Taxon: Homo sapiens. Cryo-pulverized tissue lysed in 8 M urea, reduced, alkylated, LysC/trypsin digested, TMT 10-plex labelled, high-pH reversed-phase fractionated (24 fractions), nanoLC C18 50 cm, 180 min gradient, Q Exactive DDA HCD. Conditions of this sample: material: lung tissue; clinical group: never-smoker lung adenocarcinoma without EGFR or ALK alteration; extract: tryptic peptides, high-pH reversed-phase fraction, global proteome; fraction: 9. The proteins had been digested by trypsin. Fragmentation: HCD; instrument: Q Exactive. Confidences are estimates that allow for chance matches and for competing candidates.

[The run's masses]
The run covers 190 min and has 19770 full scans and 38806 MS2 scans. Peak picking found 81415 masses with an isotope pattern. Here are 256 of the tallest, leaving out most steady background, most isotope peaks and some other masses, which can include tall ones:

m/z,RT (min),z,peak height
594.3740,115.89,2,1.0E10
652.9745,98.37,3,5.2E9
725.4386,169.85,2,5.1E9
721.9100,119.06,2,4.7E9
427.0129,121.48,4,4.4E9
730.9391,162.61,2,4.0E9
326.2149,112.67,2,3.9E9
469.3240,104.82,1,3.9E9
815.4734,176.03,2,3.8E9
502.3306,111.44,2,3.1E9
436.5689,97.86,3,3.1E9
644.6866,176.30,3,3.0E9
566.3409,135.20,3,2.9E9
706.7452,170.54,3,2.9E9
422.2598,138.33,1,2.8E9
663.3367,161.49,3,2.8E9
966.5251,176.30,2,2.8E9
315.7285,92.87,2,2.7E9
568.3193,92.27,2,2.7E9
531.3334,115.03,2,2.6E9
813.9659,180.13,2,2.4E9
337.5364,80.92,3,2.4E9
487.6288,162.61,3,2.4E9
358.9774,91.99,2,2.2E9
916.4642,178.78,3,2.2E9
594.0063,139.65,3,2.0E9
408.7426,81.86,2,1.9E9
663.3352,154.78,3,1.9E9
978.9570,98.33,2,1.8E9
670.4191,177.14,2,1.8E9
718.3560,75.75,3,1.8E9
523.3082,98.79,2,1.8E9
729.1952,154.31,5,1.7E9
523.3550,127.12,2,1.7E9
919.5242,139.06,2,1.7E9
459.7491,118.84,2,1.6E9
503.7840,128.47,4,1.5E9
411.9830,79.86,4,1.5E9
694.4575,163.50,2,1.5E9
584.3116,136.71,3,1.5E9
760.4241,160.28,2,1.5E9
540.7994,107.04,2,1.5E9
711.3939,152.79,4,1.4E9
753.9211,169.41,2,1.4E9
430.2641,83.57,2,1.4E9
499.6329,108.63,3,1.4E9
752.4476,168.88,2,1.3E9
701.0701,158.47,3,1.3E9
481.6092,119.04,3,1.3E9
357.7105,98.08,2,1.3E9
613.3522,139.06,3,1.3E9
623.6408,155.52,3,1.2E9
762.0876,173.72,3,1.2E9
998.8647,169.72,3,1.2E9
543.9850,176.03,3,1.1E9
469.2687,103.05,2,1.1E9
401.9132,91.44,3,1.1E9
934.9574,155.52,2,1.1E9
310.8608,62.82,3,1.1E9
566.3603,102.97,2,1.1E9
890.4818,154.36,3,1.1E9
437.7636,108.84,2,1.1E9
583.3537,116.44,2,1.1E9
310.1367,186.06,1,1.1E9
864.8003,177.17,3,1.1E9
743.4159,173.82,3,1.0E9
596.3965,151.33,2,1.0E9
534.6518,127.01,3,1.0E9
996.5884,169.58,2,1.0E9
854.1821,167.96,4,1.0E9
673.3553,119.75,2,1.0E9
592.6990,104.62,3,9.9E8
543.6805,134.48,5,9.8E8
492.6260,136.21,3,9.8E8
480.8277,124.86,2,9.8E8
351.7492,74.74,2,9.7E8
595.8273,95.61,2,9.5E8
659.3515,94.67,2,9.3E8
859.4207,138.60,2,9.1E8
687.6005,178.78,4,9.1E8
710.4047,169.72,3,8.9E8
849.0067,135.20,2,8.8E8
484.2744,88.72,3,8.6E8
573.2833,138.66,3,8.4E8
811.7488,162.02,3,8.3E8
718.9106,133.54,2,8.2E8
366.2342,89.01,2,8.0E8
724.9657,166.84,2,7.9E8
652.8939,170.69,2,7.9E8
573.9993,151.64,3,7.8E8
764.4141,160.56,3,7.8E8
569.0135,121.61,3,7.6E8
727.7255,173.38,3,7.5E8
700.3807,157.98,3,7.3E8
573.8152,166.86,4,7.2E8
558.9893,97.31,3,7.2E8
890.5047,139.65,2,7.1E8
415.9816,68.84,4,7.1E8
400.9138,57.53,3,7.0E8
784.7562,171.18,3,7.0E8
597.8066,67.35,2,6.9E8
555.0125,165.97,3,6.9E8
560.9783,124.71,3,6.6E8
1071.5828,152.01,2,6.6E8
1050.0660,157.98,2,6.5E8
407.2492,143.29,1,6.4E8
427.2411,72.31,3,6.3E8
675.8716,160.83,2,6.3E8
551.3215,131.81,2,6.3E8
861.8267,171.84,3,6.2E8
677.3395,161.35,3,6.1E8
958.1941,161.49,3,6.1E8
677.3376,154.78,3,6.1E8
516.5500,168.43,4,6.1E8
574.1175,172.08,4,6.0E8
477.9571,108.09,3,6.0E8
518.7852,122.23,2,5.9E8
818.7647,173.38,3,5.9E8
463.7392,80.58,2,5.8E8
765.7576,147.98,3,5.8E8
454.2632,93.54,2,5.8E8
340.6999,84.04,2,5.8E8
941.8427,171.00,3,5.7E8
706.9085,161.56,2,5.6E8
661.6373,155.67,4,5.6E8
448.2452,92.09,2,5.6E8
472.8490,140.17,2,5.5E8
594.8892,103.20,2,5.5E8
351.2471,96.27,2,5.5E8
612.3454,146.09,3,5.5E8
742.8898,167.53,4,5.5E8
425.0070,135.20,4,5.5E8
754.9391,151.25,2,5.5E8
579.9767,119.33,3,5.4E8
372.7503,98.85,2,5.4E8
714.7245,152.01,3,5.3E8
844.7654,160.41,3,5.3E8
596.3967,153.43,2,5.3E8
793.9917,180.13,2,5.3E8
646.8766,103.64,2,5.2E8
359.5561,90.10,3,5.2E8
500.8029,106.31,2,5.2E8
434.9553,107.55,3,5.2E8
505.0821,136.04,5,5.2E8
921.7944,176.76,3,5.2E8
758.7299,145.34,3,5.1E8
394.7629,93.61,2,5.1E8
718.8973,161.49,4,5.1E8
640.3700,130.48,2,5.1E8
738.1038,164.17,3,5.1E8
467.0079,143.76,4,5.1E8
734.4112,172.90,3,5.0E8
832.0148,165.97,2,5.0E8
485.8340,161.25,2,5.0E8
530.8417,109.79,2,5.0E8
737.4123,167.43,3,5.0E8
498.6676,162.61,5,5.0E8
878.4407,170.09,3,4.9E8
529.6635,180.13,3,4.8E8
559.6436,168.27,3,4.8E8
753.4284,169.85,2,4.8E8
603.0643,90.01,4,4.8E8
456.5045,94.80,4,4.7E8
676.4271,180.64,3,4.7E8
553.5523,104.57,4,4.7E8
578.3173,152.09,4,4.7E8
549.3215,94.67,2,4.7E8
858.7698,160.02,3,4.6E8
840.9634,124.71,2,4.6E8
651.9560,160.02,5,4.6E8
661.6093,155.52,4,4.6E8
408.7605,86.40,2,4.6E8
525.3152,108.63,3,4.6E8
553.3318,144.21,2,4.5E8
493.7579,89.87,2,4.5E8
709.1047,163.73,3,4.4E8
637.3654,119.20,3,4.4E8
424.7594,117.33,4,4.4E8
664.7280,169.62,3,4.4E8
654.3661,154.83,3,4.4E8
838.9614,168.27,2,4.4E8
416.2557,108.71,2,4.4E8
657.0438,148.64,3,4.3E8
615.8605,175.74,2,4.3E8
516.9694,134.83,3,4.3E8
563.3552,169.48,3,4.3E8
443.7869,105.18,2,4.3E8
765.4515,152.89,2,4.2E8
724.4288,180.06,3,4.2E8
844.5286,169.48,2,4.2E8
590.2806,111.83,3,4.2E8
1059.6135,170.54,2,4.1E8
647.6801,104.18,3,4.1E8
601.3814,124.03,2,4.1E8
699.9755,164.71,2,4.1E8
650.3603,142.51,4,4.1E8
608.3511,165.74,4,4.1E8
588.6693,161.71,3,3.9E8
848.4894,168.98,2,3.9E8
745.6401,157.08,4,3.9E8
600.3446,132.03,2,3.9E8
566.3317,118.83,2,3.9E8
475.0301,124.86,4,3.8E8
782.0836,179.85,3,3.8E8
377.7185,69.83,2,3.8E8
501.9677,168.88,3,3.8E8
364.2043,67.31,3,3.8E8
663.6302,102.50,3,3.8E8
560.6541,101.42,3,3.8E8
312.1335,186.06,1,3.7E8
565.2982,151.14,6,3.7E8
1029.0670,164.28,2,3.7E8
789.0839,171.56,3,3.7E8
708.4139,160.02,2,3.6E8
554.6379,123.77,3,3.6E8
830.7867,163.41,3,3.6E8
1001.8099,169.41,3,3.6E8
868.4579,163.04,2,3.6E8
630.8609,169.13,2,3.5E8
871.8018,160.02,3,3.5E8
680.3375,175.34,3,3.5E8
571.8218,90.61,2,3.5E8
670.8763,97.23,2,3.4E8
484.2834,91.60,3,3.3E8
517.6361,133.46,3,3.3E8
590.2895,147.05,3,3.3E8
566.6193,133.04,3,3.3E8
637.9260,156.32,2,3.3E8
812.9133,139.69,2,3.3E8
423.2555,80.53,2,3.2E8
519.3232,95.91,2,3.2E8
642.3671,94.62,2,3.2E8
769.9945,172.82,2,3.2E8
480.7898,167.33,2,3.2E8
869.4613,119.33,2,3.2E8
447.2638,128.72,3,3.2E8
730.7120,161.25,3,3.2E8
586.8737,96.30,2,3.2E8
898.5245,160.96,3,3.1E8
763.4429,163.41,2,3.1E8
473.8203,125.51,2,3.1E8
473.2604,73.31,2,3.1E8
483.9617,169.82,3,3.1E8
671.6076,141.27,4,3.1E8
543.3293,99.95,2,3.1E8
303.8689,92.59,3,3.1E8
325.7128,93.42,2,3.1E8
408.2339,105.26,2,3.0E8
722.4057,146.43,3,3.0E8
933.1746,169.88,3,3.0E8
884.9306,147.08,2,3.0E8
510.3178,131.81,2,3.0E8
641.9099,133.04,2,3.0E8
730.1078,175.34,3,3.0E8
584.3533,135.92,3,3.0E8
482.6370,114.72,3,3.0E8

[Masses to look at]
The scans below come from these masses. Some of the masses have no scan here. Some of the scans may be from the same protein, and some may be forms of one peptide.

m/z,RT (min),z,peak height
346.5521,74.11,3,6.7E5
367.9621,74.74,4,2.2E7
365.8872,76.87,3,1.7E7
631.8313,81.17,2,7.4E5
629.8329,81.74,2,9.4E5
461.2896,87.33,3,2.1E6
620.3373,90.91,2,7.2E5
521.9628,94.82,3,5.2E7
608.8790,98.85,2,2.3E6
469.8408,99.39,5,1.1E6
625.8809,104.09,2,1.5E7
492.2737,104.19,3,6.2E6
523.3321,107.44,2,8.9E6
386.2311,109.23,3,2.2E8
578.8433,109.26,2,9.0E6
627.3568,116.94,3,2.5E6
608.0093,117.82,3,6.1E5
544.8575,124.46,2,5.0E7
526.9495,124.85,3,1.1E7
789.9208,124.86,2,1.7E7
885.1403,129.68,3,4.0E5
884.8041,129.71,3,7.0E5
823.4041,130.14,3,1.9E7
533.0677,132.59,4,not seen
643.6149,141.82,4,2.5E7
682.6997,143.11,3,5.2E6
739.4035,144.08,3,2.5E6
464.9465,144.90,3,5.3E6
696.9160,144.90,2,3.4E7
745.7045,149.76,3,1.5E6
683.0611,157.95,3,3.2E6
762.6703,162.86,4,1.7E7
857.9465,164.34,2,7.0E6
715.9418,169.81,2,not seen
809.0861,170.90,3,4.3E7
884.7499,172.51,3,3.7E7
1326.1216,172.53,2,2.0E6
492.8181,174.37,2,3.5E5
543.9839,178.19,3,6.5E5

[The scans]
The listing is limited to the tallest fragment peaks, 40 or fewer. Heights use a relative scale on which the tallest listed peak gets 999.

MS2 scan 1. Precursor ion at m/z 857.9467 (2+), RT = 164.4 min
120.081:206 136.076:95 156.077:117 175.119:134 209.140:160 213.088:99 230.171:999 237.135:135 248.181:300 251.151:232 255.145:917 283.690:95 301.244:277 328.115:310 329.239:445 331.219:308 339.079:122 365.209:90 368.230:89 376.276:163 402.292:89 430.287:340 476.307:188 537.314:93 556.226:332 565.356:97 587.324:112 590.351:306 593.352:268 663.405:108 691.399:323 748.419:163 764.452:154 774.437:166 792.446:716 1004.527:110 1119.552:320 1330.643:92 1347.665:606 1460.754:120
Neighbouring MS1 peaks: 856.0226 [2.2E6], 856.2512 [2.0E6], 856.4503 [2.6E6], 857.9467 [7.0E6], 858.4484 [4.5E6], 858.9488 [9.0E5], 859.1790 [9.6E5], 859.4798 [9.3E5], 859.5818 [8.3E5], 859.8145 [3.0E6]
Peak identities: {"120.081": "imm F", "213.088": "internal-PD", "230.171": "cleaved tag", "237.135": "y2-18", "251.151": "internal-LH", "255.145": "y2", "301.244": "a1", "328.115": "internal-PDD", "329.239": "b1", "368.230": "y3", "476.307": "b2", "556.226": "internal-PDDLD", "590.351": "b3", "663.405": "a4", "691.399": "b4", "764.452": "a5", "774.437": "b5-18", "792.446": "b5", "1004.527": "b7", "1119.552": "b8", "1330.643": "b10-17", "1347.665": "b10", "1460.754": "b11"}
Putative peptide: [TMT6plex]-VFNTTPDDLDLHV (near certain, 99%)
Source protein: RNA-splicing ligase RtcB homolog (RTCB, Q9Y3I0)

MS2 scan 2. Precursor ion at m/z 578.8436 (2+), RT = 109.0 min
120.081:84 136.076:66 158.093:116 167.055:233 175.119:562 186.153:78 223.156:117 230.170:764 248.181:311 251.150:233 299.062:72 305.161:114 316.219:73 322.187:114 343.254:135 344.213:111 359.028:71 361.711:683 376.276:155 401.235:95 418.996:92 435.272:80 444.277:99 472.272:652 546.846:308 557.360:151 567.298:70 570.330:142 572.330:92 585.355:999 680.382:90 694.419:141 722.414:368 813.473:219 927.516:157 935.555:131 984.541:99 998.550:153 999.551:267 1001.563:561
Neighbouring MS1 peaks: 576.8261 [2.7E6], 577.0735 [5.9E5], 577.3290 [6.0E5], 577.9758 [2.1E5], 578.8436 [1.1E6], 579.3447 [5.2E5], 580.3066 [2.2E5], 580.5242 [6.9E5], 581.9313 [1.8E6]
Peak identities: {"120.081": "imm F", "158.093": "y1-17", "175.119": "y1", "223.156": "internal-IH-28", "230.170": "cleaved tag", "251.150": "internal-IH", "305.161": "y2-17", "316.219": "a1", "322.187": "y2", "344.213": "b1", "361.711": "b5^2", "401.235": "b2", "435.272": "y3", "444.277": "a3", "472.272": "b3", "557.360": "a4", "570.330": "p-17^2", "572.330": "y4", "585.355": "b4", "694.419": "a5", "722.414": "b5", "813.473": "y7"}
Putative peptide: [TMT6plex]-NGAIHIFR (near certain, 99%)
Source protein: Periostin (POSTN, Q15063)

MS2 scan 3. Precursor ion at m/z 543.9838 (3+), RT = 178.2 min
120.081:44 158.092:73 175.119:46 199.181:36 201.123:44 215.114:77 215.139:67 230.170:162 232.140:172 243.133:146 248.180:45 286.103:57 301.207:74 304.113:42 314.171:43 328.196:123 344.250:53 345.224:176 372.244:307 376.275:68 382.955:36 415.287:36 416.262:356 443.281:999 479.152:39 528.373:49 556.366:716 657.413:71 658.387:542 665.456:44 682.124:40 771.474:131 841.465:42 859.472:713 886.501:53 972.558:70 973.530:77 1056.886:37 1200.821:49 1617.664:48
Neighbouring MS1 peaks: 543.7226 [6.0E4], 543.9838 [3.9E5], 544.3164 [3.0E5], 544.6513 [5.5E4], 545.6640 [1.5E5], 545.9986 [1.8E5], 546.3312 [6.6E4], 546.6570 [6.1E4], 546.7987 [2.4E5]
Peak identities: {"158.092": "y1-17", "175.119": "y1", "215.114": "y2-17", "215.139": "internal-IT", "230.170": "cleaved tag", "232.140": "y2", "243.133": "internal-LE", "286.103": "internal-TSD-18", "301.207": "b1", "304.113": "internal-TSD", "314.171": "internal-LEA", "328.196": "y3-17", "344.250": "a2", "345.224": "y3", "372.244": "b2", "415.287": "a3", "416.262": "y4", "443.281": "b3", "528.373": "a4", "556.366": "b4", "657.413": "b5", "658.387": "y6", "771.474": "y7", "841.465": "b7-18", "859.472": "b7", "886.501": "y8", "972.558": "b8", "973.530": "y9"}
Putative peptide: [TMT6plex]-AAAITSDILEALGR (near certain, 99%)
Source protein: Periostin (POSTN, Q15063)

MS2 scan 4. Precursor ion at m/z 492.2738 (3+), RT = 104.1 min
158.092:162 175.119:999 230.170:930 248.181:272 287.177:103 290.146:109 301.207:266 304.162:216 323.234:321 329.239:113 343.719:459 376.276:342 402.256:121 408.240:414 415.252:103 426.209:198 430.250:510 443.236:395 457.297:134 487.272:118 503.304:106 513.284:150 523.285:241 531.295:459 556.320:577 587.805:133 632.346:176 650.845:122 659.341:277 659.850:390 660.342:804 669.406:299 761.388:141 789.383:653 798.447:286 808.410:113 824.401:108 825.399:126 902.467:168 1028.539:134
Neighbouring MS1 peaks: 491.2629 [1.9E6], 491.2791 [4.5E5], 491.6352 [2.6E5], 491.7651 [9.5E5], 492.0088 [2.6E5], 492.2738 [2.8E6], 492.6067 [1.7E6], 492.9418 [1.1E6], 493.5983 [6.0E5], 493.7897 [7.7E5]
Peak identities: {"158.092": "y1-17", "175.119": "y1", "230.170": "cleaved tag", "287.177": "y4^2", "301.207": "b1", "304.162": "y2", "343.719": "y5^2", "402.256": "a2", "408.240": "y6^2", "430.250": "b2", "443.236": "y3-17", "503.304": "a3", "513.284": "b3-18", "523.285": "y8^2", "531.295": "b3", "556.320": "y4-17", "587.805": "y9^2", "632.346": "a4", "650.845": "b9^2", "660.342": "b4", "669.406": "y5-17", "761.388": "a5", "789.383": "b5", "798.447": "y6-17", "902.467": "b6", "1028.539": "y8-17"}
Putative peptide: [TMT6plex]-AETEELIRER (near certain, 99%)
Source protein: Protein PML (PML, P29590)

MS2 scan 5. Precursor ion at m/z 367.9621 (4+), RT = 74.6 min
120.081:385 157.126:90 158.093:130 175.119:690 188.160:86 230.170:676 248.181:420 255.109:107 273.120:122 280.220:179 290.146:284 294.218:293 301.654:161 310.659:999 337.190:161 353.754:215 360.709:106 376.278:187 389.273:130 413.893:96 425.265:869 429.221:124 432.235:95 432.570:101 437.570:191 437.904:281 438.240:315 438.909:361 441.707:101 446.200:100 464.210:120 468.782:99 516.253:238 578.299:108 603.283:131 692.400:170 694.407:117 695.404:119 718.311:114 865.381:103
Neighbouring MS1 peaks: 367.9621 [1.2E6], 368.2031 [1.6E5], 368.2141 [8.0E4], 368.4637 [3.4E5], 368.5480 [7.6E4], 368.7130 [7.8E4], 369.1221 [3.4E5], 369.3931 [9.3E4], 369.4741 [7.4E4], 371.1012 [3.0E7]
Peak identities: {"120.081": "imm F", "158.093": "y1-17", "175.119": "y1", "230.170": "cleaved tag", "273.120": "y2-17", "290.146": "y2", "294.218": "b1^2", "301.654": "y5-18^2", "310.659": "y5^2", "425.265": "b3^2", "429.221": "y3-17", "441.707": "y7^2", "446.200": "internal-DSSR", "468.782": "b4^2", "516.253": "y4-17", "603.283": "y5-17", "718.311": "y6-17", "865.381": "y7-17"}
Putative peptide: [TMT6plex]-K[TMT6plex]FDSSRDR (near certain, 99%)
Source protein: Peptidyl-prolyl cis-trans isomerase FKBP1A (FKBP1A, P62942) (or a close relative)

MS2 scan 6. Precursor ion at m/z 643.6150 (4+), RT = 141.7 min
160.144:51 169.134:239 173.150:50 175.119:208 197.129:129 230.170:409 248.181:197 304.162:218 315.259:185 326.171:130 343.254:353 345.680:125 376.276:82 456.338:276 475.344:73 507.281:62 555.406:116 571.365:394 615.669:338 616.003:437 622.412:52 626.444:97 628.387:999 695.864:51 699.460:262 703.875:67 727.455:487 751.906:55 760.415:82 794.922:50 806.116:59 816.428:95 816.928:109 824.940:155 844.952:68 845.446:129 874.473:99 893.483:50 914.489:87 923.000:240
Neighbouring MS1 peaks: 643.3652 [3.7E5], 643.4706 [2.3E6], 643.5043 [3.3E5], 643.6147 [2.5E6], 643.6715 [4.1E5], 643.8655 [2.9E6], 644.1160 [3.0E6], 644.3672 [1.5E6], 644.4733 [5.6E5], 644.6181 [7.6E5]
Peak identities: {"169.134": "internal-VP-28", "175.119": "y1", "197.129": "internal-VP", "230.170": "cleaved tag", "304.162": "y2", "315.259": "a1", "326.171": "internal-PVE", "343.254": "b1", "345.680": "y5^2", "456.338": "b2", "507.281": "y10^3", "571.365": "b3", "615.669": "y13^3", "616.003": "y13^3 iso1", "628.387": "b4", "699.460": "a5", "703.875": "y9^2", "727.455": "b5", "751.906": "y10-17^2", "760.415": "y10^2", "816.428": "y11-17^2", "816.928": "y11-17^2 iso1", "824.940": "y11^2", "874.473": "y12^2", "914.489": "y13-17^2", "923.000": "y13^2"}
Putative peptide: [TMT6plex]-IIDGVPVEITEK[TMT6plex]ETREER (near certain, 99%)
Source protein: Periostin (POSTN, Q15063)

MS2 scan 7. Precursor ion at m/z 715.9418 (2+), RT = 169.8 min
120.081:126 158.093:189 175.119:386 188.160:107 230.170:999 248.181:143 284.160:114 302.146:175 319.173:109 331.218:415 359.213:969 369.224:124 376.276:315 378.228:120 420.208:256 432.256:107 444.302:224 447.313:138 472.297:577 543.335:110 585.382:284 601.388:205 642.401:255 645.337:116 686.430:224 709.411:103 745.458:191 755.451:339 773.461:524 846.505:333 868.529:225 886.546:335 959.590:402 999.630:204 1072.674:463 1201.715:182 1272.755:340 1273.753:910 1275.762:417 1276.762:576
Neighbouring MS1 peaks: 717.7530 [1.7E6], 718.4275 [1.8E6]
Peak identities: {"158.093": "y1-17", "175.119": "y1", "230.170": "cleaved tag", "302.146": "y3-17", "319.173": "y3", "331.218": "a1", "359.213": "b1", "432.256": "y4", "444.302": "a2", "472.297": "b2", "585.382": "b3", "686.430": "b4", "745.458": "y7", "755.451": "b5-18", "773.461": "b5", "846.505": "y8", "868.529": "b6-18", "886.546": "b6", "959.590": "y9", "999.630": "b7", "1072.674": "y10"}
Putative peptide: [TMT6plex]-EIITSILLSGR (near certain, 99%)
Source protein: Protein-tyrosine kinase 2-beta (PTK2B, Q14289)

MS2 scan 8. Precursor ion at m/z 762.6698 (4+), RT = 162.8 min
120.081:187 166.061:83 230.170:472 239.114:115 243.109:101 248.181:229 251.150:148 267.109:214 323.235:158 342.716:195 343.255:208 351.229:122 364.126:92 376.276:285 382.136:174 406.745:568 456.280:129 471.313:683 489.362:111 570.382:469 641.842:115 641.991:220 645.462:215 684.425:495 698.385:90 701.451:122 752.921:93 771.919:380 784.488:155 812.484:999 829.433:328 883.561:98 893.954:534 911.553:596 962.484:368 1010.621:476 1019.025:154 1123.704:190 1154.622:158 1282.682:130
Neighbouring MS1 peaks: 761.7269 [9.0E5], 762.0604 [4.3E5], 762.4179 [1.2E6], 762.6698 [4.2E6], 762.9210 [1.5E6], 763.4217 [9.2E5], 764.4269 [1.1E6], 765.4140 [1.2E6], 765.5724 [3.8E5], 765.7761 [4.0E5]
Peak identities: {"120.081": "imm F", "230.170": "cleaved tag", "239.114": "internal-HE-28", "243.109": "internal-NQ", "251.150": "internal-IH", "267.109": "internal-HE", "323.235": "y3^2", "343.255": "b1", "364.126": "internal-HED-18", "376.276": "y1", "382.136": "internal-HED", "471.313": "b2", "489.362": "y2", "570.382": "b3", "641.842": "y8^2", "641.991": "y13^3", "645.462": "y3", "684.425": "b4", "698.385": "y9^2", "752.921": "b11^2", "771.919": "y10^2", "784.488": "a5", "812.484": "b5", "829.433": "y11^2", "883.561": "a6", "893.954": "y12^2", "911.553": "b6", "962.484": "y13^2", "1010.621": "b7", "1019.025": "y14^2", "1123.704": "b8", "1154.622": "y7", "1282.682": "y8"}
Putative peptide: [TMT6plex]-LQVNQVVIHEDFIQSC[Carbamidomethyl]FDRLK[TMT6plex] via the M+1 peak (near certain, 99%)
Source protein: Ubiquitin carboxyl-terminal hydrolase 9X (USP9X, Q93008)

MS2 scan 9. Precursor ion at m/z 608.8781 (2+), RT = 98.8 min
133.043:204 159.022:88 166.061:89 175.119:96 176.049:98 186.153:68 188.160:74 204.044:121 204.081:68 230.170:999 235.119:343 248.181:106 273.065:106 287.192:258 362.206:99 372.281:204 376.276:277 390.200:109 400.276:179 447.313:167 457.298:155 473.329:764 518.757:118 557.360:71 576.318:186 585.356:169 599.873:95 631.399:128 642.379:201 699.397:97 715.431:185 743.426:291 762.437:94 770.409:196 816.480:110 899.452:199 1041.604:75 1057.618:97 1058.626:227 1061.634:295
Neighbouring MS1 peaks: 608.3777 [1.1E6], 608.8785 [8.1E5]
Peak identities: {"230.170": "cleaved tag", "287.192": "b1", "372.281": "a2", "376.276": "y1", "400.276": "b2", "457.298": "b3", "473.329": "y2", "557.360": "a4", "585.356": "b4", "631.399": "y4", "642.379": "b5", "715.431": "a6", "743.426": "b6", "816.480": "y6"}
Putative peptide: [TMT6plex]-GLGQGTPK[TMT6plex] via the M+1 peak (near certain, 99%)
Source protein: DENN domain-containing protein 3 (DENND3, A2RUS2)

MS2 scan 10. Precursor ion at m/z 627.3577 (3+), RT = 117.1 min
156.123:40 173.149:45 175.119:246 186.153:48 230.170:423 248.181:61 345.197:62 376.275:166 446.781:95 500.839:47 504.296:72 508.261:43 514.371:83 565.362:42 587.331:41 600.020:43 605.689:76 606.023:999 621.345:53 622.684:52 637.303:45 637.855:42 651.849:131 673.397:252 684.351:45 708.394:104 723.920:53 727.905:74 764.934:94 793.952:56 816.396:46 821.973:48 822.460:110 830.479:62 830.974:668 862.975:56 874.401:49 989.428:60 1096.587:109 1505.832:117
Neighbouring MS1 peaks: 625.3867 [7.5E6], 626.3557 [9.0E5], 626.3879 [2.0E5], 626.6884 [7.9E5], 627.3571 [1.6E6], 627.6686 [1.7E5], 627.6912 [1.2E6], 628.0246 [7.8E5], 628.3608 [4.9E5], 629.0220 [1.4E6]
Peak identities: {"175.119": "y1", "230.170": "cleaved tag", "500.839": "y6^2", "514.371": "y4", "565.362": "y7^2", "606.023": "p-64^3", "673.397": "y9^2", "723.920": "y10^2", "816.396": "b6-64"}
Putative peptide: [TMT6plex]-GM[Oxidation]TSEEK[TMT6plex]EILIR (near certain, 99%)
Source protein: Periostin (POSTN, Q15063)

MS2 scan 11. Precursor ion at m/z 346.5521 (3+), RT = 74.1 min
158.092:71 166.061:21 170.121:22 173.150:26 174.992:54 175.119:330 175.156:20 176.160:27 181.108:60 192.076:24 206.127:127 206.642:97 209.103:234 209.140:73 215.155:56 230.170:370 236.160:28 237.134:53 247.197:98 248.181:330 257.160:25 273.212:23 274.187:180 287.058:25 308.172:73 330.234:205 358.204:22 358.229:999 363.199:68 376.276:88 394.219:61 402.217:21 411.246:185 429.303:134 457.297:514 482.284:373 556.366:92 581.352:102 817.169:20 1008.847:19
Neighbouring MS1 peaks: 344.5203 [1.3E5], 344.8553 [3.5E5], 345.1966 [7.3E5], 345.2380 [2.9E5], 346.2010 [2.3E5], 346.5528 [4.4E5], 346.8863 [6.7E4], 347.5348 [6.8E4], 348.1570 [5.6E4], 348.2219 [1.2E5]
Peak identities: {"158.092": "y1-17", "175.119": "y1", "181.108": "internal-AH-28", "206.127": "y3^2", "209.103": "internal-AH", "209.140": "internal-HV-28", "230.170": "cleaved tag", "237.134": "internal-HV", "257.160": "y2-17", "274.187": "y2", "308.172": "internal-VAH", "330.234": "a1", "358.229": "b1", "394.219": "y3-17", "411.246": "y3", "429.303": "a2", "457.297": "b2", "482.284": "y4", "556.366": "b3", "581.352": "y5"}
Putative peptide: [TMT6plex]-QVVAHVR (near certain, 99%)
Source protein: Protein PML (PML, P29590)

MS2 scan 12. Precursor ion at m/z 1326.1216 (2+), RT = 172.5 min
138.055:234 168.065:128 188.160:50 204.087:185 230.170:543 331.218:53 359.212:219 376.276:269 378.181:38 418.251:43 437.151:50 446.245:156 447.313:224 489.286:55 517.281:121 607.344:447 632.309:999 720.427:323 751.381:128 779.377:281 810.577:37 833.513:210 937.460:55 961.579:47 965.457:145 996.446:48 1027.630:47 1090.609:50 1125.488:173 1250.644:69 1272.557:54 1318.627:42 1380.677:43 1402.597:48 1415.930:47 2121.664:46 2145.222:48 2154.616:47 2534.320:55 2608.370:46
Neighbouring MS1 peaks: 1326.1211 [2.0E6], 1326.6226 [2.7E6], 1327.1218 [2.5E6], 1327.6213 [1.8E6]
Peak identities: {"230.170": "cleaved tag", "331.218": "a1", "359.212": "b1", "376.276": "y1", "418.251": "a2", "437.151": "internal-C[Carbamidomethyl]FE", "446.245": "b2", "447.313": "y2", "489.286": "a3", "517.281": "b3", "607.344": "y3", "632.309": "b4", "720.427": "y4", "751.381": "a5", "779.377": "b5", "833.513": "y5", "937.460": "a6", "961.579": "y6", "965.457": "b6", "1090.609": "y7", "1125.488": "b7", "1250.644": "y8", "1272.557": "b8"}
Putative peptide: [TMT6plex]-ESADFWC[Carbamidomethyl]FEC[Carbamidomethyl]EQLLC[Carbamidomethyl]AK[TMT6plex] (near certain, 99%)
Source protein: Protein PML (PML, P29590)

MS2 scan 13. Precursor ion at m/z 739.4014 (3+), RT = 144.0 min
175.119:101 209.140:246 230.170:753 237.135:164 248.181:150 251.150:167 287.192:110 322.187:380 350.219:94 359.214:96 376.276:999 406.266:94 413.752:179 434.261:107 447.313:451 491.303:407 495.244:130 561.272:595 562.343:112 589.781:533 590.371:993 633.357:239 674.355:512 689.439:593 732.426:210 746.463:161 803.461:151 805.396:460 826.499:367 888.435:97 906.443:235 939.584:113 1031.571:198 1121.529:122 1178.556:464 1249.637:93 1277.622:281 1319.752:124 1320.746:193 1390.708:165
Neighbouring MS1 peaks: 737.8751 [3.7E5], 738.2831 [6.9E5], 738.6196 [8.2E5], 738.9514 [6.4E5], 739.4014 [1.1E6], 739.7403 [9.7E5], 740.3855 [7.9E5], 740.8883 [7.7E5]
Peak identities: {"209.140": "internal-HV-28", "230.170": "cleaved tag", "237.135": "internal-HV", "251.150": "internal-IH", "350.219": "internal-VIH", "359.214": "b1", "376.276": "y1", "413.752": "y5^2", "491.303": "y2", "561.272": "b3", "590.371": "y3", "674.355": "b4", "689.439": "y4", "805.396": "b5", "826.499": "y5", "888.435": "b6-18", "906.443": "b6", "939.584": "y6", "1121.529": "b8", "1178.556": "b9", "1249.637": "a10", "1277.622": "b10", "1390.708": "b11"}
Putative peptide: [TMT6plex]-ESDIMTTNGVIHVVDK[TMT6plex] (near certain, 99%)
Source protein: Periostin (POSTN, Q15063)

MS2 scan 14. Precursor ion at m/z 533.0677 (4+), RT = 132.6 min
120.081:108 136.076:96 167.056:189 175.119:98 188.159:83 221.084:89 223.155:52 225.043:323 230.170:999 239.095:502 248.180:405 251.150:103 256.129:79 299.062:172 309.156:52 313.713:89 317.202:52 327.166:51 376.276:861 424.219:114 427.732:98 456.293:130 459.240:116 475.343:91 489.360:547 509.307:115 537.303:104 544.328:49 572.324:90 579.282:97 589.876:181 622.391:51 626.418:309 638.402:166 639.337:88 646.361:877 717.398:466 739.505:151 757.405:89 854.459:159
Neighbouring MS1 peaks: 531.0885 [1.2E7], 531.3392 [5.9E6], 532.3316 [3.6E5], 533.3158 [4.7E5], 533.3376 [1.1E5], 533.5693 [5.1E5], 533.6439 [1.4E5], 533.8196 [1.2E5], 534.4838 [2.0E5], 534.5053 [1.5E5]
Peak identities: {"223.155": "internal-LH-28", "230.170": "cleaved tag", "251.150": "internal-LH", "256.129": "internal-PGT", "313.713": "y3^2", "317.202": "b1", "327.166": "internal-PGTA", "376.276": "y1", "424.219": "internal-PPGTA", "427.732": "b6^2", "489.360": "y2", "537.303": "internal-PPGTAI", "589.876": "y9^2", "626.418": "y3", "638.402": "y10^2", "639.337": "b11^2", "646.361": "b4", "717.398": "b5", "739.505": "y4", "854.459": "b6"}
Putative peptide: [TMT6plex]-SITDAHPPGTAILHIK[TMT6plex] (near certain, 99%)
Source protein: Vacuolar protein sorting-associated protein 8 homolog (VPS8, Q8N3P4)

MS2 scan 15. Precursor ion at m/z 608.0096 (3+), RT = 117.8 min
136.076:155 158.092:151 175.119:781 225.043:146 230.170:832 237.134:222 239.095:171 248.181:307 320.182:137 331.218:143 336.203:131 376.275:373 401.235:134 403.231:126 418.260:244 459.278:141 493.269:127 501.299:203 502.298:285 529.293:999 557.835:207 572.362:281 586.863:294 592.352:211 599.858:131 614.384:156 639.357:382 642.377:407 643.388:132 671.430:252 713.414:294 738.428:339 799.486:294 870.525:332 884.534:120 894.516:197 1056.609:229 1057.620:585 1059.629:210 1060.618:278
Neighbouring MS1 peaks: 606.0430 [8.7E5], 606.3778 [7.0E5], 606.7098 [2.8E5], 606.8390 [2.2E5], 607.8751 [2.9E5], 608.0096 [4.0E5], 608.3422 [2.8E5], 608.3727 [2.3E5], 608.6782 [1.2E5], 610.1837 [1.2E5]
Peak identities: {"158.092": "y1-17", "175.119": "y1", "230.170": "cleaved tag", "320.182": "y5^2", "336.203": "internal-VVH", "401.235": "b2", "403.231": "y3", "501.299": "a3", "502.298": "y4", "529.293": "b3", "614.384": "a4", "639.357": "y5", "642.377": "b4", "713.414": "b5", "738.428": "y6", "894.516": "y8"}
Putative peptide: [TMT6plex]-GNQIATNGVVHVIDR (near certain, 99%)
Source protein: Periostin (POSTN, Q15063)

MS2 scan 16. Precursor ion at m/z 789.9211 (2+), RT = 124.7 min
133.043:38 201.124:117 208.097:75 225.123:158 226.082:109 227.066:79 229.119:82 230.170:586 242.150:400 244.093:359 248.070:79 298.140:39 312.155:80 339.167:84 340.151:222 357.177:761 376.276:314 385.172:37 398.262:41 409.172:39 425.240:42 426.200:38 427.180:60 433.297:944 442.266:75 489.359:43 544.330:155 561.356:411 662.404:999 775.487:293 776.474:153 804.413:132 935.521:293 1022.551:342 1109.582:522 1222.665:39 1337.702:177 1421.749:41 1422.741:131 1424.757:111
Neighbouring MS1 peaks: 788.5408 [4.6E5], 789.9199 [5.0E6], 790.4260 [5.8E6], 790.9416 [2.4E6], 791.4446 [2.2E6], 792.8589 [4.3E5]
Peak identities: {"133.043": "imm C(cam)", "201.124": "internal-LS", "225.123": "b2-17", "229.119": "internal-DL", "230.170": "cleaved tag", "242.150": "b2", "244.093": "internal-QD", "248.070": "internal-SC[Carbamidomethyl]", "339.167": "b3-18", "340.151": "b3-17", "357.177": "b3", "376.276": "y1", "433.297": "y2", "544.330": "y3-17", "561.356": "y3", "662.404": "y4", "775.487": "y5", "935.521": "y6", "1022.551": "y7", "1109.582": "y8", "1222.665": "y9", "1337.702": "y10"}
Putative peptide: LQDLSSC[Carbamidomethyl]ITQGK[TMT6plex] (near certain, 99%)
Source protein: Protein PML (PML, P29590)

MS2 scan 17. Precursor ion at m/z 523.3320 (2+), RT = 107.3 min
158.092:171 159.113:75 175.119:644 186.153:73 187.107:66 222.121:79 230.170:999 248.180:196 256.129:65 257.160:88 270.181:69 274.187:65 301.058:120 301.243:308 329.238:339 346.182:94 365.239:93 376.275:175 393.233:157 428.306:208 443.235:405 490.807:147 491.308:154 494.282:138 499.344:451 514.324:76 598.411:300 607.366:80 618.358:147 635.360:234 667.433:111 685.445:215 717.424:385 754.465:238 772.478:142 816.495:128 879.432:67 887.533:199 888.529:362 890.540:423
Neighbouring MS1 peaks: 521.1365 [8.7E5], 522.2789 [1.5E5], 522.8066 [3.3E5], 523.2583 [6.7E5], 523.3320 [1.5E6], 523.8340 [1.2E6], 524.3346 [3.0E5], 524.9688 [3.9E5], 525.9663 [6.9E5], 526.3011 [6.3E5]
Peak identities: {"158.092": "y1-17", "159.113": "internal-VS-28", "175.119": "y1", "187.107": "internal-VS", "230.170": "cleaved tag", "257.160": "y2-17", "270.181": "internal-VAV", "274.187": "y2", "301.243": "a1", "329.238": "b1", "428.306": "b2", "499.344": "b3", "514.324": "p-18^2", "598.411": "b4", "618.358": "y6", "667.433": "b5-18", "685.445": "b5", "717.424": "y7", "754.465": "b6-18", "772.478": "b6"}
Putative peptide: [TMT6plex]-VVAVSSVR (near certain, 99%)
Source protein: Zinc finger CCCH-type antiviral protein 1-like (ZC3HAV1L, Q96H79)

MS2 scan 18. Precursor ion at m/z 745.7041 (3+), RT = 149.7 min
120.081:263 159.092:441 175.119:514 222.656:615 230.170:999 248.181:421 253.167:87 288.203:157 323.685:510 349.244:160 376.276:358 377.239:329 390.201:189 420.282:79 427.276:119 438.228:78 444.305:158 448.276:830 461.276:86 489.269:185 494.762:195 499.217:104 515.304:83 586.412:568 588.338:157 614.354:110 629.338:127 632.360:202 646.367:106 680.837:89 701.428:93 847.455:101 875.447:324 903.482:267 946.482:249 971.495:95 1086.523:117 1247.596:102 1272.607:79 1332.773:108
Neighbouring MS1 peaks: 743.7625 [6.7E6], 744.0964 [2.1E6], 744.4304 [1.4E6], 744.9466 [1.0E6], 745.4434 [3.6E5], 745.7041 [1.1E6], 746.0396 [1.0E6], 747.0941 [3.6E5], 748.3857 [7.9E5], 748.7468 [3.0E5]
Peak identities: {"120.081": "imm F", "159.092": "imm W", "175.119": "y1", "222.656": "y3^2", "230.170": "cleaved tag", "323.685": "y5^2", "349.244": "a1", "377.239": "b1", "420.282": "a2", "427.276": "y3-17", "444.305": "y3", "448.276": "b2", "494.762": "y8^2", "499.217": "internal-PSNEA", "614.354": "b4-18", "629.338": "y5-17", "632.360": "b4", "646.367": "y5", "680.837": "y11^2", "847.455": "a6", "875.447": "b6", "946.482": "b7", "971.495": "y8-17", "1086.523": "y9-17", "1247.596": "b9", "1272.607": "y10-17"}
Putative peptide: [TMT6plex]-FAPSNEAWDNLDSDIRR (near certain, 99%)
Source protein: Periostin (POSTN, Q15063)

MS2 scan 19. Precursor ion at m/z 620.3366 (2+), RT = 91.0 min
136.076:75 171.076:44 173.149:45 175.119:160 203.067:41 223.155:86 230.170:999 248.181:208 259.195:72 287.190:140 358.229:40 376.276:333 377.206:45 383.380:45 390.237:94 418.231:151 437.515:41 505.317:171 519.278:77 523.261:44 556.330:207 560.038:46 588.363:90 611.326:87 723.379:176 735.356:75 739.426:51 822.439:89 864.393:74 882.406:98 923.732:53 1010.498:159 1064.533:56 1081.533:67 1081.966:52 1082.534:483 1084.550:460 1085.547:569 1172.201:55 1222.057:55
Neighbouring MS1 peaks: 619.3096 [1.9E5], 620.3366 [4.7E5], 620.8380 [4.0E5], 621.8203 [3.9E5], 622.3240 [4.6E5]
Peak identities: {"230.170": "cleaved tag", "259.195": "a1", "287.190": "b1", "376.276": "y1", "390.237": "a2", "418.231": "b2", "505.317": "y2", "519.278": "b3", "611.326": "p-18^2", "735.356": "b5", "822.439": "y5", "864.393": "b6"}
Putative peptide: [TMT6plex]-GMTSEEK[TMT6plex] (very likely, 95%)
Source protein: Periostin (POSTN, Q15063)

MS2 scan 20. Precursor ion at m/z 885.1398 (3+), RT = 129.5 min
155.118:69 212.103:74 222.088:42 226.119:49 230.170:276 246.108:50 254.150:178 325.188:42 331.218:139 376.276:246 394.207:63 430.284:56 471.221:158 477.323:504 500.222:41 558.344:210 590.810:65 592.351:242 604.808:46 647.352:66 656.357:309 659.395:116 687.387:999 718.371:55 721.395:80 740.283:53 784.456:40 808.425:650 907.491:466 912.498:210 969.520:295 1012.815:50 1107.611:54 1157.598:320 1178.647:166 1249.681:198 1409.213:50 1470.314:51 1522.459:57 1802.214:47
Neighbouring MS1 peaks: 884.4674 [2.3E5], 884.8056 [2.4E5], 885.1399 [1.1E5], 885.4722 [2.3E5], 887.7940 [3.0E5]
Peak identities: {"226.119": "internal-PQ", "230.170": "cleaved tag", "331.218": "b1", "376.276": "y1", "430.284": "b2", "477.323": "y2", "558.344": "b3", "592.351": "y3", "659.395": "a4", "687.387": "b4", "721.395": "y4", "808.425": "y5", "907.491": "y6", "912.498": "b6", "969.520": "b7", "1107.611": "y8", "1178.647": "y9", "1249.681": "y10"}
Putative peptide: [TMT6plex]-TVQEPQGSM[Oxidation]SIAASLVSEDTK[TMT6plex] via the M+1 peak (very likely, 90%)
Source protein: Isoform 2 of RAB11-binding protein RELCH (RELCH, Q9P260-2) (or a close relative)

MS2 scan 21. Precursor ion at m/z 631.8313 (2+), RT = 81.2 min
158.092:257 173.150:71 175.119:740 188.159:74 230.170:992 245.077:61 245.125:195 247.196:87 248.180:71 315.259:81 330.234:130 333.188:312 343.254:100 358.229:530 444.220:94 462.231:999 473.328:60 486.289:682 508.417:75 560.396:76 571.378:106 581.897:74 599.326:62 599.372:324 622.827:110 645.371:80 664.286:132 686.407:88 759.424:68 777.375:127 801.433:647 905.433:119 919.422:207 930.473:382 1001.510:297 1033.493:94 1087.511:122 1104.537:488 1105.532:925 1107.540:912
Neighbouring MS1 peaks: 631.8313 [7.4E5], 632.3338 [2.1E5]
Peak identities: {"158.092": "y1-17", "175.119": "y1", "230.170": "cleaved tag", "245.077": "internal-DE", "245.125": "y2-17", "330.234": "a1", "333.188": "y3", "358.229": "b1", "444.220": "y4-18", "462.231": "y4", "486.289": "b2", "571.378": "a3", "599.372": "b3", "622.827": "p-18^2", "664.286": "y6", "686.407": "b4", "777.375": "y7", "801.433": "b5", "905.433": "y8", "930.473": "b6", "1001.510": "b7"}
Putative peptide: [TMT6plex]-QQISDEASR (near certain, 99%)
Source protein: Ubiquitin carboxyl-terminal hydrolase 9X (USP9X, Q93008)

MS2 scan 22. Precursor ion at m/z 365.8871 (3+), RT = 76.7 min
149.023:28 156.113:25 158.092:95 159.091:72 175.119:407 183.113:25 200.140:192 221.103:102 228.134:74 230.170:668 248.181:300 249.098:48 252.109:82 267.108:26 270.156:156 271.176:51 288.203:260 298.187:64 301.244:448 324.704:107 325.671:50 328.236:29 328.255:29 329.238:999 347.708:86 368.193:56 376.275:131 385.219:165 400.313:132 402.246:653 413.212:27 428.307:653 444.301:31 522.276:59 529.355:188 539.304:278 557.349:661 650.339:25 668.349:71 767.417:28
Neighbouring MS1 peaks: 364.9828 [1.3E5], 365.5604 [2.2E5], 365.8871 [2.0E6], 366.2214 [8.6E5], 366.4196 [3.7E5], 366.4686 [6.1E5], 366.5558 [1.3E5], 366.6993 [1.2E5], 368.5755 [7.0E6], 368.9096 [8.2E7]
Peak identities: {"158.092": "y1-17", "175.119": "y1", "200.140": "internal-NI-28", "228.134": "internal-NI", "230.170": "cleaved tag", "249.098": "internal-EH-18", "252.109": "internal-HN", "267.108": "internal-EH", "270.156": "y4^2", "271.176": "y2-17", "288.203": "y2", "301.244": "a1", "325.671": "y5-18^2", "329.238": "b1", "347.708": "b4^2", "385.219": "y3-17", "400.313": "a2", "402.246": "y3", "428.307": "b2", "522.276": "y4-17", "529.355": "a3", "539.304": "y4", "557.349": "b3", "650.339": "y5-18", "668.349": "y5", "767.417": "y6"}
Putative peptide: [TMT6plex]-VVEHNIR (near certain, 99%)
Source protein: 26S proteasome non-ATPase regulatory subunit 12 (PSMD12, O00232)

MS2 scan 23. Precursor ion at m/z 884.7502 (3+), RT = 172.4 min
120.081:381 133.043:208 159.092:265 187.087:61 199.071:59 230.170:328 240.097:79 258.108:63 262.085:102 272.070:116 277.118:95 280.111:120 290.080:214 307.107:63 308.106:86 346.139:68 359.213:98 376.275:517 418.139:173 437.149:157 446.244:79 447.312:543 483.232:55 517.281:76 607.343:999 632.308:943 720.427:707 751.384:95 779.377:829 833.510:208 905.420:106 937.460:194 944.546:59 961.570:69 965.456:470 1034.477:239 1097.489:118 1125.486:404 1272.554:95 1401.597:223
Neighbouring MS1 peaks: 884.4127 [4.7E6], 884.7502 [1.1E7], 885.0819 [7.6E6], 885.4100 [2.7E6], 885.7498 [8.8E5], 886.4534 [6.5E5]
Peak identities: {"120.081": "imm F", "133.043": "imm C(cam)", "159.092": "imm W", "230.170": "cleaved tag", "240.097": "internal-EQ-18", "258.108": "internal-EQ", "262.085": "internal-EC[Carbamidomethyl]-28", "272.070": "internal-EC[Carbamidomethyl]-18", "277.118": "internal-FE", "280.111": "internal-C[Carbamidomethyl]F-28", "290.080": "internal-EC[Carbamidomethyl]", "308.106": "internal-C[Carbamidomethyl]F", "359.213": "b1", "376.275": "y1", "418.139": "internal-C[Carbamidomethyl]EQ", "437.149": "internal-C[Carbamidomethyl]FE", "446.244": "b2", "447.312": "y2", "517.281": "b3", "607.343": "y3", "632.308": "b4", "720.427": "y4", "751.384": "a5", "779.377": "b5", "833.510": "y5", "937.460": "a6", "944.546": "y6-17", "961.570": "y6", "965.456": "b6", "1097.489": "a7", "1125.486": "b7", "1272.554": "b8", "1401.597": "b9"}
Putative peptide: [TMT6plex]-ESADFWC[Carbamidomethyl]FEC[Carbamidomethyl]EQLLC[Carbamidomethyl]AK[TMT6plex] via the M+1 peak (near certain, 99%)
Source protein: Protein PML (PML, P29590)

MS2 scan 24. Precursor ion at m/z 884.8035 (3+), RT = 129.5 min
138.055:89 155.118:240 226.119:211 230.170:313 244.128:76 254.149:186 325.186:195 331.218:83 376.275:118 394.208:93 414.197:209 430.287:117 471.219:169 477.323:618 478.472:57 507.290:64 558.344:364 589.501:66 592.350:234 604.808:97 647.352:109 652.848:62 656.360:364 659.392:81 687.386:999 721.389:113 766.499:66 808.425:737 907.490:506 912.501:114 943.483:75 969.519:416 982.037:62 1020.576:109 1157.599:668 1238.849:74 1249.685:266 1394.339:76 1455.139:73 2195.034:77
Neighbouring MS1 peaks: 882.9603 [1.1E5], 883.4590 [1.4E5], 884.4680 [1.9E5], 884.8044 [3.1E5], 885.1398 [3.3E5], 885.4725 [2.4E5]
Peak identities: {"226.119": "internal-PQ", "230.170": "cleaved tag", "331.218": "b1", "376.275": "y1", "430.287": "b2", "477.323": "y2", "558.344": "b3", "592.350": "y3", "659.392": "a4", "687.386": "b4", "721.389": "y4", "808.425": "y5", "907.490": "y6", "912.501": "b6", "969.519": "b7", "1020.576": "y7", "1249.685": "y10"}
Putative peptide: [TMT6plex]-TVQEPQGSM[Oxidation]SIAASLVSEDTK[TMT6plex] (very likely, 90%)
Source protein: Isoform 2 of RAB11-binding protein RELCH (RELCH, Q9P260-2) (or a close relative)

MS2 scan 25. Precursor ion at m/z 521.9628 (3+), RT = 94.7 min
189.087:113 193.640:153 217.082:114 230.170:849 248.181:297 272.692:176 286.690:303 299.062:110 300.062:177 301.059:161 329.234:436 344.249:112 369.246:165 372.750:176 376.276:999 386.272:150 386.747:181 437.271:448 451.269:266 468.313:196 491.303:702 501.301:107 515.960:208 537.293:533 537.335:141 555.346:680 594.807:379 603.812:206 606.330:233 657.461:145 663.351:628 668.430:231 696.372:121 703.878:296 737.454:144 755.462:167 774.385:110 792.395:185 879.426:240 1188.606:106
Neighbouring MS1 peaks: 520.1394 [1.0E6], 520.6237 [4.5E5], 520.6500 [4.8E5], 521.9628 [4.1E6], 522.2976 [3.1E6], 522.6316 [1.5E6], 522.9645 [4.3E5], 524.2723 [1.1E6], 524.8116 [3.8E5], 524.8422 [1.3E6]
Peak identities: {"189.087": "internal-SE-28", "193.640": "b1^2", "217.082": "internal-SE", "230.170": "cleaved tag", "286.690": "b3^2", "376.276": "y1", "386.272": "b1", "386.747": "b5^2", "451.269": "b6^2", "468.313": "b2-17", "491.303": "y2", "515.960": "p-18^3", "537.293": "b8^2", "555.346": "b3-17", "594.807": "b9^2", "606.330": "y3", "663.351": "y4", "668.430": "b4-17", "755.462": "b5-17", "774.385": "y5-18", "792.395": "y5", "879.426": "y6", "1188.606": "b9"}
Putative peptide: [TMT6plex]-RVSISEGDDK[TMT6plex] (near certain, 99%)
Source protein: rRNA 2'-O-methyltransferase fibrillarin (FBL, P22087)

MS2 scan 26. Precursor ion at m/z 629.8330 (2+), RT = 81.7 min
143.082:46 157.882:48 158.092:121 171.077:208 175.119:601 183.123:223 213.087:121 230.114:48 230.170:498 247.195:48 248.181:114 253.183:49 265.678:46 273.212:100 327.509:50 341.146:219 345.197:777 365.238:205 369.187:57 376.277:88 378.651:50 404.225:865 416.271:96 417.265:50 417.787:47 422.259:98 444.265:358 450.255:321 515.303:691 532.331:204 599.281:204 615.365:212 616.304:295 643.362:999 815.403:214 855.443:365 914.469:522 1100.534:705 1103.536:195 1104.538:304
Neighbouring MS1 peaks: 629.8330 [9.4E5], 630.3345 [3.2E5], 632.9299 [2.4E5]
Peak identities: {"158.092": "y1-17", "175.119": "y1", "213.087": "internal-PD", "230.114": "internal-QT", "230.170": "cleaved tag", "341.146": "internal-QPD", "345.197": "b1", "404.225": "y3", "416.271": "a2", "444.265": "b2", "515.303": "b3", "599.281": "y5-17", "615.365": "a4", "616.304": "y5", "643.362": "b4", "815.403": "y7", "855.443": "b6", "914.469": "y8"}
Putative peptide: [TMT6plex]-DVAQPDQTR (near certain, 99%)
Source protein: rRNA 2'-O-methyltransferase fibrillarin (FBL, P22087)

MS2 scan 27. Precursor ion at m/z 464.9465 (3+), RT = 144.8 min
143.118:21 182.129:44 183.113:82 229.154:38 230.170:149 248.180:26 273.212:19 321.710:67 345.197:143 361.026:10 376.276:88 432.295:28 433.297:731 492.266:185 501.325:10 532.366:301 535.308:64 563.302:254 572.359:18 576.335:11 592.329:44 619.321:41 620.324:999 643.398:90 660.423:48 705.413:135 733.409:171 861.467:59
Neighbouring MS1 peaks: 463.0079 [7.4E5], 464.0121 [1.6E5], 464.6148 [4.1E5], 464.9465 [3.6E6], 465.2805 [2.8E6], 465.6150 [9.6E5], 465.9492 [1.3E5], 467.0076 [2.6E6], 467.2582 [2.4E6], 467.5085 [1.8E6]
Peak identities: {"230.170": "cleaved tag", "345.197": "b1", "376.276": "y1", "433.297": "y2", "492.266": "b2", "532.366": "y3", "535.308": "a3", "563.302": "b3", "592.329": "a4", "620.324": "b4", "643.398": "y4-17", "660.423": "y4", "705.413": "a5", "733.409": "b5", "861.467": "b6"}
Putative peptide: [TMT6plex]-DFAGIQVGK[TMT6plex] (near certain, 99%)
Source protein: Specifically androgen-regulated gene protein (SARG, Q9BW04)

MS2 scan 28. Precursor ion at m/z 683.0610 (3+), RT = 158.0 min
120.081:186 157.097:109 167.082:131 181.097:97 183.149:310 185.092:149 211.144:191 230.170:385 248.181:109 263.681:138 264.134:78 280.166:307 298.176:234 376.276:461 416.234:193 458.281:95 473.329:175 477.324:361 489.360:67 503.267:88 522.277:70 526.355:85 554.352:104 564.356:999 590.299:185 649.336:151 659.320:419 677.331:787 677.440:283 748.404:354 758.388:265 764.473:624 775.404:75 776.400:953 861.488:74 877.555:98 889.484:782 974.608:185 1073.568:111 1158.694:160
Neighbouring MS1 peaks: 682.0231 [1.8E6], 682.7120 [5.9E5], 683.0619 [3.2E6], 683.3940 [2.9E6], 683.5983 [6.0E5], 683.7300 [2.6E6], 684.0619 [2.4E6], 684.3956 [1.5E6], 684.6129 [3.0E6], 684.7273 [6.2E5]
Peak identities: {"157.097": "internal-PS-28", "167.082": "internal-PS-18", "183.149": "internal-LP-28", "185.092": "internal-PS", "211.144": "internal-LP", "230.170": "cleaved tag", "280.166": "internal-LPS-18", "298.176": "internal-LPS", "376.276": "y1", "416.234": "b2", "477.324": "y2", "503.267": "b3", "564.356": "y3", "590.299": "b4", "649.336": "a5", "659.320": "b5-18", "677.331": "b5", "677.440": "y4", "748.404": "a6", "758.388": "b6-18", "764.473": "y5", "776.400": "b6", "861.488": "a7", "877.555": "y6", "889.484": "b7", "974.608": "y7", "1073.568": "b9", "1158.694": "y9"}
Putative peptide: [TMT6plex]-ADSSSVLPSPLSISTK[TMT6plex] (near certain, 99%)
Source protein: TBC1 domain family member 9B (TBC1D9B, Q66K14)

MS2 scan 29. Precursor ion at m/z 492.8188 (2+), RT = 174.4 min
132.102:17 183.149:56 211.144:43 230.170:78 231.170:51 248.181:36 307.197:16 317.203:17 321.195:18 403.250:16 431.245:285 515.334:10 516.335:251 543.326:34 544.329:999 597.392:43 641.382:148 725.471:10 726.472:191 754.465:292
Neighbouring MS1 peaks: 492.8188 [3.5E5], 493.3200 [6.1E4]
Peak identities: {"132.102": "y1", "183.149": "internal-LP-28", "211.144": "internal-LP", "230.170": "cleaved tag", "231.170": "y2", "317.203": "b1", "403.250": "a3", "431.245": "b3", "516.335": "a4", "544.329": "b4", "641.382": "b5", "726.472": "a6", "754.465": "b6"}
Putative peptide: [TMT6plex]-SGGLPLVL (near certain, 99%)
Source protein: Ubiquitin carboxyl-terminal hydrolase 9X (USP9X, Q93008) (or a close relative)

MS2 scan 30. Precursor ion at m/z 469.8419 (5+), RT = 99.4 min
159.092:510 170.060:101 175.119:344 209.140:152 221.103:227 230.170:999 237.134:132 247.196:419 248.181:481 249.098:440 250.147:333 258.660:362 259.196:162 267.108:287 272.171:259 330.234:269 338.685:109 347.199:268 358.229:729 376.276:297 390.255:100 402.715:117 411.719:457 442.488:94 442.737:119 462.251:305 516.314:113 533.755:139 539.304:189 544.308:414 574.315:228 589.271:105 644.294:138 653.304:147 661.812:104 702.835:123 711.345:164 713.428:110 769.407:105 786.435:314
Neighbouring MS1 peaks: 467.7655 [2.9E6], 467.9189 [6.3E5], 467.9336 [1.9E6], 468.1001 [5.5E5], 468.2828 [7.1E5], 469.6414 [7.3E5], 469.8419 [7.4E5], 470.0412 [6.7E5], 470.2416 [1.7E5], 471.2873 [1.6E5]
Peak identities: {"159.092": "imm W", "175.119": "y1", "209.140": "internal-HV-28", "230.170": "cleaved tag", "237.134": "internal-HV", "249.098": "internal-EH-18", "267.108": "internal-EH", "272.171": "y2", "330.234": "a1", "338.685": "y5-17^2", "347.199": "y5^2", "358.229": "b1", "402.715": "y6-18^2", "411.719": "y6^2", "462.251": "b5^2", "516.314": "a2", "533.755": "y8^2", "539.304": "y4-17", "544.308": "b2", "589.271": "y9-17^2", "653.304": "y10-17^2", "661.812": "y10^2", "702.835": "y11-17^2", "711.345": "y11^2", "769.407": "b4-17", "786.435": "b4"}
Putative peptide: [TMT6plex]-QWLEHVQQEDEHQRPR via the M+1 peak (near certain, 99%)
Source protein: Intersectin-1 (ITSN1, Q15811)

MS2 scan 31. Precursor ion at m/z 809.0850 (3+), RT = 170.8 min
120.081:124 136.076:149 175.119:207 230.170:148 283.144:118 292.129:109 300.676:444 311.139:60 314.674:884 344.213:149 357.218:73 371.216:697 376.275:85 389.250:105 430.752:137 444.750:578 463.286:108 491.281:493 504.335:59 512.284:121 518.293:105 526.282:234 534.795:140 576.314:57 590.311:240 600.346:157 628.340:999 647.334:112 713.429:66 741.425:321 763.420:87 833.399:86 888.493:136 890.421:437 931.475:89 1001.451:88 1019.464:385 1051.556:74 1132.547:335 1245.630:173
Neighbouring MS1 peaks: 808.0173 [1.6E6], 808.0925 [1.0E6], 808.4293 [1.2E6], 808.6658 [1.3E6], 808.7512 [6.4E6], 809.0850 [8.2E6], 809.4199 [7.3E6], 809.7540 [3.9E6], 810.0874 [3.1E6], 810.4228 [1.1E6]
Peak identities: none
Putative peptide: not identified

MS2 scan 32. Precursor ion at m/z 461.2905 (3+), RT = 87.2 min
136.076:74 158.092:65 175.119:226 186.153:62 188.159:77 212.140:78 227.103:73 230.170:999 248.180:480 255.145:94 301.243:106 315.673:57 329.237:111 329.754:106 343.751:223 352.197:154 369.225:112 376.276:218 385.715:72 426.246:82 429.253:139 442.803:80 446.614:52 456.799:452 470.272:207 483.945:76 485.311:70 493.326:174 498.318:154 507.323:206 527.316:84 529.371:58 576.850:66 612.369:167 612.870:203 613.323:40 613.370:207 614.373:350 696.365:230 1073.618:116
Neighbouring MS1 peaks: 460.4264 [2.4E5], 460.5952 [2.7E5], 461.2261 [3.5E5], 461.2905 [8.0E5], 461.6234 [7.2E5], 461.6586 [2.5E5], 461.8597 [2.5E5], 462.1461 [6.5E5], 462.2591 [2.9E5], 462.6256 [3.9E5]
Peak identities: {"158.092": "y1-17", "175.119": "y1", "230.170": "cleaved tag", "255.145": "y2-17", "301.243": "a1", "329.237": "b1", "343.751": "b2^2", "352.197": "y3-17", "369.225": "y3", "456.799": "b4^2", "470.272": "y4", "498.318": "b5-18^2", "507.323": "b5^2", "527.316": "y7^2", "696.365": "y6"}
Putative peptide: [TMT6plex]-VK[TMT6plex]PETPPR (near certain, 99%)
Source protein: Serine/arginine repetitive matrix protein 2 (SRRM2, Q9UQ35)

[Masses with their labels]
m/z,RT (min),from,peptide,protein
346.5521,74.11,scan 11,[TMT6plex]-QVVAHVR,PML
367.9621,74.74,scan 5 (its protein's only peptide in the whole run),[TMT6plex]-K[TMT6plex]FDSSRDR,FKBP1A (or a close relative) (rests on one peptide)
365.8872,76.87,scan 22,[TMT6plex]-VVEHNIR,PSMD12
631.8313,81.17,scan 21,[TMT6plex]-QQISDEASR,USP9X
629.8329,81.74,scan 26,[TMT6plex]-DVAQPDQTR,FBL
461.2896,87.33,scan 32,[TMT6plex]-VK[TMT6plex]PETPPR,SRRM2
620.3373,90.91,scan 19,[TMT6plex]-GMTSEEK[TMT6plex],POSTN
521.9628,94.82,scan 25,[TMT6plex]-RVSISEGDDK[TMT6plex],FBL
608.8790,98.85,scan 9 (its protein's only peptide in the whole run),[TMT6plex]-GLGQGTPK[TMT6plex] via the M+1 peak,DENND3 (rests on one peptide)
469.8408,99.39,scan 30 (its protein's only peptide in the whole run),[TMT6plex]-QWLEHVQQEDEHQRPR via the M+1 peak,ITSN1 (rests on one peptide)
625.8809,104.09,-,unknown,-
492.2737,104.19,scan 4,[TMT6plex]-AETEELIRER,PML
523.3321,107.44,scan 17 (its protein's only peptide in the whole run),[TMT6plex]-VVAVSSVR,ZC3HAV1L (rests on one peptide)
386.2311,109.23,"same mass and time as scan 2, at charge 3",[TMT6plex]-NGAIHIFR,POSTN
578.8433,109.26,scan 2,[TMT6plex]-NGAIHIFR,POSTN
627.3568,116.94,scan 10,[TMT6plex]-GM[Oxidation]TSEEK[TMT6plex]EILIR,POSTN
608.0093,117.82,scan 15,[TMT6plex]-GNQIATNGVVHVIDR,POSTN
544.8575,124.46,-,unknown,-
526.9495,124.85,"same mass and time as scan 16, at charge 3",LQDLSSC[Carbamidomethyl]ITQGK[TMT6plex],PML
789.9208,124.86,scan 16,LQDLSSC[Carbamidomethyl]ITQGK[TMT6plex],PML
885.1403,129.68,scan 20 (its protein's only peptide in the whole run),[TMT6plex]-TVQEPQGSM[Oxidation]SIAASLVSEDTK[TMT6plex] via the M+1 peak,RELCH (or a close relative) (rests on one peptide)
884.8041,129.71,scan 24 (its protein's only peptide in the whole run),[TMT6plex]-TVQEPQGSM[Oxidation]SIAASLVSEDTK[TMT6plex],RELCH (or a close relative) (rests on one peptide)
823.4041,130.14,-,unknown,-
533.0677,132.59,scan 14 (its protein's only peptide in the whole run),[TMT6plex]-SITDAHPPGTAILHIK[TMT6plex],VPS8 (rests on one peptide)
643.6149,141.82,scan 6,[TMT6plex]-IIDGVPVEITEK[TMT6plex]ETREER,POSTN
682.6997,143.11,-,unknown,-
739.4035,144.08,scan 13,[TMT6plex]-ESDIMTTNGVIHVVDK[TMT6plex],POSTN
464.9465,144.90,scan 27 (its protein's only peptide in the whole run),[TMT6plex]-DFAGIQVGK[TMT6plex],SARG (rests on one peptide)
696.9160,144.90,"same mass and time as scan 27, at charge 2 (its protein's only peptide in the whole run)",[TMT6plex]-DFAGIQVGK[TMT6plex],SARG (rests on one peptide)
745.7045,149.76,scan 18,[TMT6plex]-FAPSNEAWDNLDSDIRR,POSTN
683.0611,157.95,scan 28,[TMT6plex]-ADSSSVLPSPLSISTK[TMT6plex],TBC1D9B
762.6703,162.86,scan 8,[TMT6plex]-LQVNQVVIHEDFIQSC[Carbamidomethyl]FDRLK[TMT6plex] via the M+1 peak,USP9X
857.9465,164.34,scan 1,[TMT6plex]-VFNTTPDDLDLHV,RTCB
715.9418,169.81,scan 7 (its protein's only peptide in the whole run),[TMT6plex]-EIITSILLSGR,PTK2B (rests on one peptide)
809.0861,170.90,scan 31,unknown,-
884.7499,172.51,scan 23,[TMT6plex]-ESADFWC[Carbamidomethyl]FEC[Carbamidomethyl]EQLLC[Carbamidomethyl]AK[TMT6plex] via the M+1 peak,PML
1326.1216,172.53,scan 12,[TMT6plex]-ESADFWC[Carbamidomethyl]FEC[Carbamidomethyl]EQLLC[Carbamidomethyl]AK[TMT6plex],PML
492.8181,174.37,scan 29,[TMT6plex]-SGGLPLVL,USP9X (or a close relative)
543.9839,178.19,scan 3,[TMT6plex]-AAAITSDILEALGR,POSTN

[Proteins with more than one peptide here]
- Scans 2, 3, 6, 10, 13, 15, 18 and 19: 8 peptides of Periostin (POSTN, Q15063). These scans cover residues 135-151, 214-228, 252-265, 482-489, 543-554, 611-626 and 736-753 of its 836 residues.
- Scans 4, 11, 12, 16 and 23: 4 peptides of Protein PML (PML, P29590). These scans cover residues 134-150, 273-282, 285-291 and 383-394 of its 882 residues.
- Scans 8, 21 and 29: 3 peptides of Ubiquitin carboxyl-terminal hydrolase 9X (USP9X, Q93008). These scans cover residues 804-824, 1120-1127 and 1223-1231 of its 2554 residues. 1 of the peptides could also come from a close relative.
- Scans 25 and 26: 2 peptides of rRNA 2'-O-methyltransferase fibrillarin (FBL, P22087). These scans cover residues 122-131 and 236-244 of its 321 residues.